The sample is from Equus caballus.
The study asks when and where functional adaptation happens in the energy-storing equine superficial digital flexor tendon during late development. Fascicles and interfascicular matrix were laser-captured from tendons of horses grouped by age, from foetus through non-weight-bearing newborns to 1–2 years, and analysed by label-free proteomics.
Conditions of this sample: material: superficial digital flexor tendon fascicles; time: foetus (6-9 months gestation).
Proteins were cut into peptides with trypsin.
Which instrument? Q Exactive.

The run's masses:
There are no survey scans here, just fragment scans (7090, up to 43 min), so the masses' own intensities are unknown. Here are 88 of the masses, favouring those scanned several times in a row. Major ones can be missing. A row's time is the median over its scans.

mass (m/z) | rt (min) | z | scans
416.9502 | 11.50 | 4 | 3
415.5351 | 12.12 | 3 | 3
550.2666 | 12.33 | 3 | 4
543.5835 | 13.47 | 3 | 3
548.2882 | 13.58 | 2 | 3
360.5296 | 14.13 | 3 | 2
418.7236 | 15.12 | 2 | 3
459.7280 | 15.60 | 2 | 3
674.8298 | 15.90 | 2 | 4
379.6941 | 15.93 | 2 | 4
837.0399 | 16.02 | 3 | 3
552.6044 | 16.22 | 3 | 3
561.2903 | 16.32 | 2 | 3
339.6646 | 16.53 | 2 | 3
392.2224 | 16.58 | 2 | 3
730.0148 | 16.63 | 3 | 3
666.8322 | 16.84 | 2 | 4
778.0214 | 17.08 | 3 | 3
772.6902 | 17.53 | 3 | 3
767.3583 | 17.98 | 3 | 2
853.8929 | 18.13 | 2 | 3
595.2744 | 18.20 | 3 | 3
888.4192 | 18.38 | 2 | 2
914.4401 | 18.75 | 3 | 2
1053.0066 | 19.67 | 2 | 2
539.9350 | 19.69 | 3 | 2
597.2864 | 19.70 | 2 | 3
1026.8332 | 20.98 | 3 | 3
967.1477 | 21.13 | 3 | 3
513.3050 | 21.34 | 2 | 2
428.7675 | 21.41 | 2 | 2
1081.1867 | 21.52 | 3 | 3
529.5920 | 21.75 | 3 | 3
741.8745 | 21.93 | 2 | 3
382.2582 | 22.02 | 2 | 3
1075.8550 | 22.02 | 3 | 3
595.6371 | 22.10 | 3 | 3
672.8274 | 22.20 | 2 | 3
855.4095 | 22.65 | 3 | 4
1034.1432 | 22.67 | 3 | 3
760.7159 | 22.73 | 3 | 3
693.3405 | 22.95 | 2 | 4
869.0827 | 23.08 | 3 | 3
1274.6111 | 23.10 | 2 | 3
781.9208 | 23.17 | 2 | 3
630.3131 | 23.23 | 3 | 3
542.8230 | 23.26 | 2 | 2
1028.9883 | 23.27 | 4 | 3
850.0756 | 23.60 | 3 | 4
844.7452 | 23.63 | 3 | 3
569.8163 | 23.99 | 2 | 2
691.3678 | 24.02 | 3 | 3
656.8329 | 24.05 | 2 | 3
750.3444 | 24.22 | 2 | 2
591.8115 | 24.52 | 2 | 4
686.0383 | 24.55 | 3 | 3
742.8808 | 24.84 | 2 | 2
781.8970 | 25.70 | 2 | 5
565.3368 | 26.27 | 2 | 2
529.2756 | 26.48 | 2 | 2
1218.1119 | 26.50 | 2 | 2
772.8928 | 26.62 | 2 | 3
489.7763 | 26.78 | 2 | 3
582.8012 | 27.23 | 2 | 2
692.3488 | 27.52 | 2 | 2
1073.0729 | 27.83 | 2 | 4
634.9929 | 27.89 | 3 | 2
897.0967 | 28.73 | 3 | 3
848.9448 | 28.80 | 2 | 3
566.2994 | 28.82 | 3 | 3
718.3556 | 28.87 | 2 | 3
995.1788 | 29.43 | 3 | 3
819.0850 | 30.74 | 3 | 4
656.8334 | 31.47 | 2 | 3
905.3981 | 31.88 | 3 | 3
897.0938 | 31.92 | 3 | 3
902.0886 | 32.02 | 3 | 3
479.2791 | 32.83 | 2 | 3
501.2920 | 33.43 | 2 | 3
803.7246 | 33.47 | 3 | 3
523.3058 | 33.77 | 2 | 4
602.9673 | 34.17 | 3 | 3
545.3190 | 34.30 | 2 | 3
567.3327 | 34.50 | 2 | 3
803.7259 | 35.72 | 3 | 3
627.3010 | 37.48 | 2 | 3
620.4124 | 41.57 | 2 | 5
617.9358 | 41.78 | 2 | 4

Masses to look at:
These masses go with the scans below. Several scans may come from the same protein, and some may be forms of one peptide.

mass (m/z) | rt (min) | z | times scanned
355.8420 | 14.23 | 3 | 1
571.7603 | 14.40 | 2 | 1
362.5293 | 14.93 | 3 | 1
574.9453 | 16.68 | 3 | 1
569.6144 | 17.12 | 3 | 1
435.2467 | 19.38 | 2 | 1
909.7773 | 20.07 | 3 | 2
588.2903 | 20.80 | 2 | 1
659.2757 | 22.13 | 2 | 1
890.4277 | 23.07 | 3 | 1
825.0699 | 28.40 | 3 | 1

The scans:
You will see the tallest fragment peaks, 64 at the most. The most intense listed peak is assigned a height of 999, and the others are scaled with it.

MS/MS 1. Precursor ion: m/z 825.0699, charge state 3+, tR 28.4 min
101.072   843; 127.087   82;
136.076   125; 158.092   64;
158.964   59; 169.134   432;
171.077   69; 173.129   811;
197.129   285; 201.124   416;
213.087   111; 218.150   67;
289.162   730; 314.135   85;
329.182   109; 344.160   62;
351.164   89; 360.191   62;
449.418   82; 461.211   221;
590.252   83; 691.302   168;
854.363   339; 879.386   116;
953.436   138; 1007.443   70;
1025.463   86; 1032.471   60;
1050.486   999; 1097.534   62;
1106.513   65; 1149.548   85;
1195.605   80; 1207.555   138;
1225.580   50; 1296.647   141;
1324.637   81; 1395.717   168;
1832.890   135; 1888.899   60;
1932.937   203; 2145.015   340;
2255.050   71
Candidate peptides:
1. SLQPDTPYTVTVVPVYTEGDGGR, carrying a sodium ion in place of a proton (+21.982 Da) at an undetermined site (fairly confident)
Identified fragments:
1050.486 → y(10)
101.072 → imm(Q)
173.129 → a(2)
289.162 → y(3)
169.134 → internal VP-CO
201.124 → b(2)
2145.015 → y(20)
854.363 → y(8)
197.129 → internal VP
461.211 → y(5)
691.302 → y(7)
1296.647 → a(12)
1207.555 → b(11)-H2O
953.436 → y(9)
136.076 → imm(Y)
329.182 → b(3)
1025.463 → b(9)
1149.548 → y(11)
590.252 → y(6)
1324.637 → b(12)
2255.050 → y(21)-H2O
1007.443 → b(9)-H2O
1106.513 → b(10)-H2O
158.092 → y(1)-NH3
360.191 → internal PVY
1032.471 → y(10)-H2O
1225.580 → b(11)

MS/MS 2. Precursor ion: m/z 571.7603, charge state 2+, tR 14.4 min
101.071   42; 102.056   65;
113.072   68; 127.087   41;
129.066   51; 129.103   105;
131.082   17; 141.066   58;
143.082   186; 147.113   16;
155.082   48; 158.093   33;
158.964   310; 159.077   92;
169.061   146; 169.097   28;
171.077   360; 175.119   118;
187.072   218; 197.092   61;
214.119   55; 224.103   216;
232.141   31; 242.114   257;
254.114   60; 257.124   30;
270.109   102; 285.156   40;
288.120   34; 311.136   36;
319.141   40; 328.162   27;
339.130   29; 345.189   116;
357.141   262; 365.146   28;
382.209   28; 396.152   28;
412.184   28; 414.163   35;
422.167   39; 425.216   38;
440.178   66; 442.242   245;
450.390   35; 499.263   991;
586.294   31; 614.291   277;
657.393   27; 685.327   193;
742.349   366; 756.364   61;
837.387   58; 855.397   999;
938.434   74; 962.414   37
Candidate peptides:
1. EGTP[Oxidation]GADGPP[Oxidation]GR (leaning)
Identified fragments:
855.397 → y(9)
499.263 → y(5)
742.349 → y(8)
171.077 → internal P[Oxidation]G
614.291 → y(6)
357.141 → internal P[Oxidation]GAD
242.114 → internal P[Oxidation]GA
442.242 → y(4)
187.072 → b(2)
685.327 → y(7)
143.082 → internal P[Oxidation]G-CO
169.061 → b(2)-H2O
175.119 → y(1)
345.189 → y(3)
270.109 → b(3)-H2O
159.077 → a(2)
938.434 → y(10)-H2O
440.178 → b(5)-H2O
102.056 → a(1)
837.387 → y(9)-H2O
129.066 → internal GA
155.082 → internal GP
101.071 → internal GA-CO
127.087 → internal GP-CO
425.216 → y(4)-NH3
414.163 → internal P[Oxidation]GADG
288.120 → b(3)
158.093 → y(1)-NH3
232.141 → y(2)
328.162 → y(3)-NH3

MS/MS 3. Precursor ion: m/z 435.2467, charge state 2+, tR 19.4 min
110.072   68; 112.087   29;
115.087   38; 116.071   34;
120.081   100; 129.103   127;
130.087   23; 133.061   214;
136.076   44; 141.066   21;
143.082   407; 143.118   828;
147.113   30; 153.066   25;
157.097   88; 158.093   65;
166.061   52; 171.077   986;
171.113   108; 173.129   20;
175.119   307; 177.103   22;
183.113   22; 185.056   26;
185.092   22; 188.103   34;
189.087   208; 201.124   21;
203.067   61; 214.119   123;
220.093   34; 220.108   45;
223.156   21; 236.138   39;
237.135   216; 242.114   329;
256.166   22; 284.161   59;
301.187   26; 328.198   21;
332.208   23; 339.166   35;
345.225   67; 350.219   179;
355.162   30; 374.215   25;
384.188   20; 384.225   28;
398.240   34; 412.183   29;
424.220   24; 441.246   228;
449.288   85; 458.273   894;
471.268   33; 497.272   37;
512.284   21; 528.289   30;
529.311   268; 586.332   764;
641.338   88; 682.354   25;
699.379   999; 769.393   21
Candidate peptides:
1. GLP[Oxidation]GAP[Oxidation]GLR (fairly confident)
Identified fragments:
699.379 → y(7)
171.077 → internal P[Oxidation]G
458.273 → y(4)
143.118 → a(2)
586.332 → y(6)
143.082 → internal P[Oxidation]G-CO
242.114 → internal P[Oxidation]GA
175.119 → y(1)
529.311 → y(5)
441.246 → y(4)-NH3
171.113 → b(2)
157.097 → internal AP[Oxidation]-CO
345.225 → y(3)
158.093 → y(1)-NH3
284.161 → b(3)
355.162 → internal P[Oxidation]GAP[Oxidation]
412.183 → internal P[Oxidation]GAP[Oxidation]G
112.087 → imm(R-NH3)
682.354 → y(7)-NH3
185.092 → internal AP[Oxidation]
256.166 → a(3)
328.198 → y(3)-NH3
512.284 → y(5)-NH3

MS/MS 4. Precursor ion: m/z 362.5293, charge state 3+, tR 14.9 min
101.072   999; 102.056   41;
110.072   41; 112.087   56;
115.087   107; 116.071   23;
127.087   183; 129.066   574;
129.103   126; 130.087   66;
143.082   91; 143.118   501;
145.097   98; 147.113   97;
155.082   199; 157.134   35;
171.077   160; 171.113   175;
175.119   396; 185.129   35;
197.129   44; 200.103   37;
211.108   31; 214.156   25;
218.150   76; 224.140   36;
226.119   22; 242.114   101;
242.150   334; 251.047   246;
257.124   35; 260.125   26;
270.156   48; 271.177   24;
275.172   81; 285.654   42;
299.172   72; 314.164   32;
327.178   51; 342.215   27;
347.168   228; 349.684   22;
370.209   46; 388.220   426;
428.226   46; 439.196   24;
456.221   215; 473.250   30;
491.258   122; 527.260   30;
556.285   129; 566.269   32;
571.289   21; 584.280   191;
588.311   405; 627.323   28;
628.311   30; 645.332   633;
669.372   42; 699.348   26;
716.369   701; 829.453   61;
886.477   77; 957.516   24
Candidate peptides: unassigned

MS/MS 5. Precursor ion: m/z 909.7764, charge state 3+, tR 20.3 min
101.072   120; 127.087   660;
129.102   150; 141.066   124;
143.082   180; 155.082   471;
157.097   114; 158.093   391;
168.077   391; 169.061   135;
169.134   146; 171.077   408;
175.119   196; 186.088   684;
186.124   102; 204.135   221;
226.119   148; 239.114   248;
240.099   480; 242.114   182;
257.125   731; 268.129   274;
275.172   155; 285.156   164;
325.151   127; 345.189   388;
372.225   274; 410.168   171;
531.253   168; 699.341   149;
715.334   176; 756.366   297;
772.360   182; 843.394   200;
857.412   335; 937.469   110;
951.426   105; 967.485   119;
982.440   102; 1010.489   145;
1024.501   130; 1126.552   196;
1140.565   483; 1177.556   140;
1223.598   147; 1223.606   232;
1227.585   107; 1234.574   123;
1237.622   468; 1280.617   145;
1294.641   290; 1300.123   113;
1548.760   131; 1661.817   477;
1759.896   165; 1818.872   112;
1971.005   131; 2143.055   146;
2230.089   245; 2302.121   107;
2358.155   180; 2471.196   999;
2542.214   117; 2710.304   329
Candidate peptides:
1. QGAP[Oxidation]GASGDRGPP[Oxidation]GPVGPP[Oxidation]GLTGPAGEP[Oxidation]GR (leaning)
Identified fragments:
2471.196 → y(27)
257.125 → b(3)
186.088 → b(2)
127.087 → internal GP-CO
1140.565 → y(12)
240.099 → b(3)-NH3
155.082 → internal GP
1237.622 → y(13)
171.077 → internal P[Oxidation]G
168.077 → b(2)-H2O
158.093 → a(2)
345.189 → y(3)
857.412 → y(9)
756.366 → y(8)
1294.641 → y(14)
268.129 → internal GPP[Oxidation]
239.114 → b(3)-H2O
2230.089 → y(24)
175.119 → y(1)
242.114 → internal GAP[Oxidation]
143.082 → internal P[Oxidation]G-CO
2358.155 → y(26)
410.168 → b(5)-NH3
531.253 → y(5)
129.102 → internal VG-CO
699.341 → y(7)
226.119 → internal GPA
2143.055 → y(23)
1010.489 → y(11)-NH3
169.061 → b(2)-NH3
1971.005 → y(21)
325.151 → internal GPP[Oxidation]G
101.072 → a(1)
2542.214 → y(28)
157.097 → internal VG
1300.123 → y(29)^2
1227.585 → y(27)-NH3^2

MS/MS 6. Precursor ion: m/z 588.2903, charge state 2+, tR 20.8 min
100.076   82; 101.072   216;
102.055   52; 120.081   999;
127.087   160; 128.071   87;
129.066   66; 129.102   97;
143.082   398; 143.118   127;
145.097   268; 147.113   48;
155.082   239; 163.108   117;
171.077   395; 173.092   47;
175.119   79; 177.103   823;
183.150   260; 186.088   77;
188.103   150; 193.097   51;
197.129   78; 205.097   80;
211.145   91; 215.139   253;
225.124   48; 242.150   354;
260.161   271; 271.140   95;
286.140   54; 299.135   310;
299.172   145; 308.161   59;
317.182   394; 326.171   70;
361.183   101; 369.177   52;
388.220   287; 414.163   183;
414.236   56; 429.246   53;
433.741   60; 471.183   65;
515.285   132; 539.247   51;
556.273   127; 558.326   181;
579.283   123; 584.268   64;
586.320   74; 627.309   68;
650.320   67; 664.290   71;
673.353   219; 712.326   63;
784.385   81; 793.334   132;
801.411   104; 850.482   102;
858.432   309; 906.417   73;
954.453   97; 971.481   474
Candidate peptides:
1. GFP[Oxidation]GQDGLAGP[Oxidation]K (leaning)
Identified fragments:
120.081 → imm(F)
177.103 → a(2)
971.481 → y(10)
143.082 → internal P[Oxidation]G-CO
171.077 → internal P[Oxidation]G
317.182 → y(3)
242.150 → y(2)-H2O
299.135 → internal P[Oxidation]GQ
858.432 → y(9)
388.220 → y(4)
260.161 → y(2)
673.353 → y(7)
101.072 → imm(Q)
414.163 → internal P[Oxidation]GQD
558.326 → y(6)
299.172 → y(3)-H2O
579.283 → p-H2O^2
801.411 → y(8)
954.453 → y(10)-NH3
129.102 → y(1)-H2O
784.385 → y(8)-NH3
205.097 → b(2)
186.088 → internal GQ
129.066 → internal AG
471.183 → internal P[Oxidation]GQDG
584.268 → internal P[Oxidation]GQDGL
286.140 → internal DGL
147.113 → y(1)

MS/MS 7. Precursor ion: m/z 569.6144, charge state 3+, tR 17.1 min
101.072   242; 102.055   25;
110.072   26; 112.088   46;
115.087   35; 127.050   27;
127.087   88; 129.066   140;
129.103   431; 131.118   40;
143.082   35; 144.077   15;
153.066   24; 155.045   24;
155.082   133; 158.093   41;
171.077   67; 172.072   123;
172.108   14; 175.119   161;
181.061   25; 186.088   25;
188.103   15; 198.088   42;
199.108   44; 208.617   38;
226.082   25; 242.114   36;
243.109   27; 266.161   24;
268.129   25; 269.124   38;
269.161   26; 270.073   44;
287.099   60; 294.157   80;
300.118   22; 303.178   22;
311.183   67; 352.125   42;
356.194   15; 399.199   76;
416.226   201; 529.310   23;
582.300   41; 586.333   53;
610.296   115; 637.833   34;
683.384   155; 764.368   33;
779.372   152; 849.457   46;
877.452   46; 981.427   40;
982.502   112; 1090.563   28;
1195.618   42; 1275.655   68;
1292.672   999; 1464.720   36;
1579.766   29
Candidate peptides:
1. GANGDPGRP[Oxidation]GEPGLP[Oxidation]GAR (leaning)
Identified fragments:
1292.672 → y(13)
101.072 → a(2)
416.226 → y(4)
175.119 → y(1)
683.384 → y(7)
129.066 → b(2)
155.082 → internal PG
172.072 → internal NG
610.296 → internal PGRP[Oxidation]GE
982.502 → y(10)
127.087 → internal PG-CO
399.199 → y(4)-NH3
1275.655 → y(13)-NH3
171.077 → internal P[Oxidation]G
311.183 → internal PGR
287.099 → internal NGD
586.333 → y(6)
112.088 → imm(R-NH3)
1195.618 → y(12)
158.093 → y(1)-NH3
208.617 → y(4)^2
1464.720 → y(15)
242.114 → internal P[Oxidation]GA
143.082 → internal P[Oxidation]G-CO
637.833 → y(13)-H2O^2
243.109 → b(3)
226.082 → b(3)-NH3
186.088 → internal AN
102.055 → imm(E)
529.310 → y(5)
303.178 → y(3)
300.118 → internal P[Oxidation]GE
144.077 → internal NG-CO

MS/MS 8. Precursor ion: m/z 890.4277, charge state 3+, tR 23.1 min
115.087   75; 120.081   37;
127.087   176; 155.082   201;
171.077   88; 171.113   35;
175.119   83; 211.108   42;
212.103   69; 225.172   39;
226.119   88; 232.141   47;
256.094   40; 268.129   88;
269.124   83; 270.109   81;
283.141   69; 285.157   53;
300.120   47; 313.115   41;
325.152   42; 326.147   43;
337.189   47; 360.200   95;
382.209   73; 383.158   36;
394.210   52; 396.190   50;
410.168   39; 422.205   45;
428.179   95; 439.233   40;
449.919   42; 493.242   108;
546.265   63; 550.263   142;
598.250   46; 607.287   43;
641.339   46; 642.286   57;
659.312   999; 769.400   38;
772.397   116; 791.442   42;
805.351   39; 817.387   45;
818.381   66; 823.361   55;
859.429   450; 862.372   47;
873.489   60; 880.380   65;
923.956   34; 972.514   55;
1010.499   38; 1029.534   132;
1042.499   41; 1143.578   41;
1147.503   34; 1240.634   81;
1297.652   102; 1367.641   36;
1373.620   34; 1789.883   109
Candidate peptides:
1. GDTGPP[Oxidation]GPQGPP[Oxidation]GPQGPNGLSIP[Oxidation]GEQGR (leaning)
Identified fragments:
659.312 → y(6)
859.429 → y(8)
155.082 → internal GP
127.087 → internal GP-CO
550.263 → internal PP[Oxidation]GPQG
1029.534 → y(10)
772.397 → y(7)
1789.883 → y(18)
493.242 → internal PP[Oxidation]GPQ
1297.652 → y(13)
360.200 → y(3)
428.179 → b(5)
226.119 → internal PQ
171.077 → internal P[Oxidation]G
268.129 → internal GPP[Oxidation]
175.119 → y(1)
269.124 → internal GPN
1240.634 → y(12)
382.209 → internal PNGL
283.141 → internal GPQ
212.103 → internal PN
880.380 → b(10)
546.265 → y(5)
642.286 → y(6)-NH3
972.514 → y(9)
823.361 → b(9)
285.157 → internal NGL
396.190 → internal P[Oxidation]GPQ
862.372 → b(10)-H2O
232.141 → y(2)
300.120 → internal P[Oxidation]GE
598.250 → b(7)
326.147 → internal GPNG
325.152 → internal GPP[Oxidation]G
211.108 → internal PP[Oxidation]
313.115 → b(4)-H2O
1143.578 → y(11)
256.094 → b(3)-H2O
410.168 → b(5)-H2O
805.351 → b(9)-H2O
171.113 → internal GL
1147.503 → b(13)
923.956 → y(19)^2

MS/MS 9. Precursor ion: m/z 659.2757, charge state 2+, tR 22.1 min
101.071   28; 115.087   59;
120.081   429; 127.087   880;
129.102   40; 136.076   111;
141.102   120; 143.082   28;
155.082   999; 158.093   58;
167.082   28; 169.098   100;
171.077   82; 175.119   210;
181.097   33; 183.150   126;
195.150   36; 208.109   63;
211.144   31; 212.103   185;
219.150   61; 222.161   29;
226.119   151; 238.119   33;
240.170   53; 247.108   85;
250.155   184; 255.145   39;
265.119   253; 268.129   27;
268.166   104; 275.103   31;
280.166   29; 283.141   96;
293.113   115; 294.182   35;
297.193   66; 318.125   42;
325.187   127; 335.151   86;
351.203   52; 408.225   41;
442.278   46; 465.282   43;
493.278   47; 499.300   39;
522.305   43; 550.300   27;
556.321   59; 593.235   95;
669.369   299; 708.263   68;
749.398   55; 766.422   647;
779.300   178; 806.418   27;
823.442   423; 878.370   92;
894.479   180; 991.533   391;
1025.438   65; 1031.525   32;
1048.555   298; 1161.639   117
Candidate peptides:
1. EYFVADEEC[Carbamidomethyl]R (confident)
Identified fragments:
120.081 → imm(F)
265.119 → a(2)
175.119 → y(1)
779.300 → y(6)
293.113 → b(2)
136.076 → imm(Y)
593.235 → y(4)
878.370 → y(7)
335.151 → y(2)
708.263 → y(5)
1025.438 → y(8)
158.093 → y(1)-NH3
318.125 → y(2)-NH3
275.103 → b(2)-H2O

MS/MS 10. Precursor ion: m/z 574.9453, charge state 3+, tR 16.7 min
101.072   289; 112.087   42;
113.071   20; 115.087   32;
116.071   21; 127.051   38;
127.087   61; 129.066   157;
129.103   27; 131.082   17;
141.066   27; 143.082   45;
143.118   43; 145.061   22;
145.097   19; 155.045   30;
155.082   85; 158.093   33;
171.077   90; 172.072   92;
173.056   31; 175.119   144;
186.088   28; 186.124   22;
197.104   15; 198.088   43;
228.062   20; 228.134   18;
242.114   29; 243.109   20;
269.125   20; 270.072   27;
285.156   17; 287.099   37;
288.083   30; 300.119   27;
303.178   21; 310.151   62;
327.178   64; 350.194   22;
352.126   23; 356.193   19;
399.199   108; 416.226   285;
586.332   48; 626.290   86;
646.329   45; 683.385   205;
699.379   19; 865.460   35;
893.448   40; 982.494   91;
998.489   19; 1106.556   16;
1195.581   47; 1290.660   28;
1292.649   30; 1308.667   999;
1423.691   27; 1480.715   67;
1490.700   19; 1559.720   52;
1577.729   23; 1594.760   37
Candidate peptides:
1. GANGDP[Oxidation]GRPGEP[Oxidation]GLP[Oxidation]GAR (doubtful)
2. GANGDP[Oxidation]GRP[Oxidation]GEPGLP[Oxidation]GAR (doubtful)
3. GANGDPGRP[Oxidation]GEP[Oxidation]GLP[Oxidation]GAR (doubtful)
Positional isomers that this scan does not fully resolve.
Identified fragments (top candidate):
1308.667 → y(13)
101.072 → a(2)
416.226 → y(4)
129.066 → b(2)
175.119 → y(1)
399.199 → y(4)-NH3
172.072 → internal NG
982.494 → y(10)
171.077 → internal P[Oxidation]G
155.082 → internal PG
1480.715 → y(15)
327.178 → internal P[Oxidation]GR
127.087 → internal PG-CO
586.332 → y(6)
646.329 → y(13)-NH3^2
143.082 → internal P[Oxidation]G-CO
112.087 → imm(R-NH3)
287.099 → internal NGD
1594.760 → y(16)
158.093 → y(1)-NH3
173.056 → internal GD
242.114 → internal P[Oxidation]GA
1290.660 → y(13)-H2O
186.088 → internal AN
1423.691 → y(14)
300.119 → internal GEP[Oxidation]
1577.729 → y(16)-NH3
145.061 → internal GD-CO
350.194 → y(7)^2
303.178 → y(3)
243.109 → b(3)
699.379 → y(7)
285.156 → y(6)-NH3^2

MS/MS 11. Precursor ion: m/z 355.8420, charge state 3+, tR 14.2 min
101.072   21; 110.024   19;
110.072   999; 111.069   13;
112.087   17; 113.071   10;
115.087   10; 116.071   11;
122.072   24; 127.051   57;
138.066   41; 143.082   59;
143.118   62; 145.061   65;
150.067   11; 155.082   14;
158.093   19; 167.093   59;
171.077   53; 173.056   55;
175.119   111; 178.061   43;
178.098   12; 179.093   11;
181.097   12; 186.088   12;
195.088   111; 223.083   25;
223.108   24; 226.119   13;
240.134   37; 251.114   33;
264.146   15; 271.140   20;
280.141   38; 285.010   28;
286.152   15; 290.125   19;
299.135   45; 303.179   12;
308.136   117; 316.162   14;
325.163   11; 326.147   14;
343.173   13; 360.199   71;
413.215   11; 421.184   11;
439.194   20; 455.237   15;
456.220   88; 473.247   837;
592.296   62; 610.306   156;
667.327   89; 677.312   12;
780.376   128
Candidate peptides:
1. DGLP[Oxidation]GHP[Oxidation]GQR (fairly confident)
Identified fragments:
110.072 → imm(H)
473.247 → y(4)
610.306 → y(5)
780.376 → y(7)
308.136 → internal P[Oxidation]GH
175.119 → y(1)
195.088 → internal GH
667.327 → y(6)
456.220 → y(4)-NH3
360.199 → y(3)
145.061 → a(2)
143.082 → internal P[Oxidation]G-CO
167.093 → internal GH-CO
173.056 → b(2)
171.077 → internal P[Oxidation]G
299.135 → internal P[Oxidation]GQ
251.114 → internal HP[Oxidation]
101.072 → imm(Q)
158.093 → y(1)-NH3
112.087 → imm(R-NH3)
455.237 → y(4)-H2O
286.152 → y(2)-NH3
343.173 → y(3)-NH3
303.179 → y(2)
186.088 → internal GQ
421.184 → internal P[Oxidation]GHP[Oxidation]

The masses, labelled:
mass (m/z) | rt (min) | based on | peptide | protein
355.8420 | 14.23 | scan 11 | DGLP[Oxidation]GHP[Oxidation]GQR | COL5A1
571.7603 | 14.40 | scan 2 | EGTP[Oxidation]GADGPP[Oxidation]GR (uncertain) | COL2A1, if the peptide is right
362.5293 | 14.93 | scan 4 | no label | -
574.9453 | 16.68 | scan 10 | GANGDP[Oxidation]GRPGEP[Oxidation]GLP[Oxidation]GAR (only a guess) | COL2A1, if the peptide is right
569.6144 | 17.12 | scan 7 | GANGDPGRP[Oxidation]GEPGLP[Oxidation]GAR (uncertain) | COL2A1, if the peptide is right
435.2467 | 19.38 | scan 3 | GLP[Oxidation]GAP[Oxidation]GLR | COL2A1
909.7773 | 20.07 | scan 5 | QGAP[Oxidation]GASGDRGPP[Oxidation]GPVGPP[Oxidation]GLTGPAGEP[Oxidation]GR (uncertain) | COL2A1, if the peptide is right
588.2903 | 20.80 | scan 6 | GFP[Oxidation]GQDGLAGP[Oxidation]K (uncertain) | COL2A1, if the peptide is right
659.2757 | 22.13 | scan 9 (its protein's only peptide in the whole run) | EYFVADEEC[Carbamidomethyl]R | P3H1 (rests on one peptide)
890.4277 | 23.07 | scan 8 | GDTGPP[Oxidation]GPQGPP[Oxidation]GPQGPNGLSIP[Oxidation]GEQGR (uncertain) | COL12A1, if the peptide is right
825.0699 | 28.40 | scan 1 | SLQPDTPYTVTVVPVYTEGDGGR plus a sodium ion in place of a proton (+21.982 Da), site not determined | COL12A1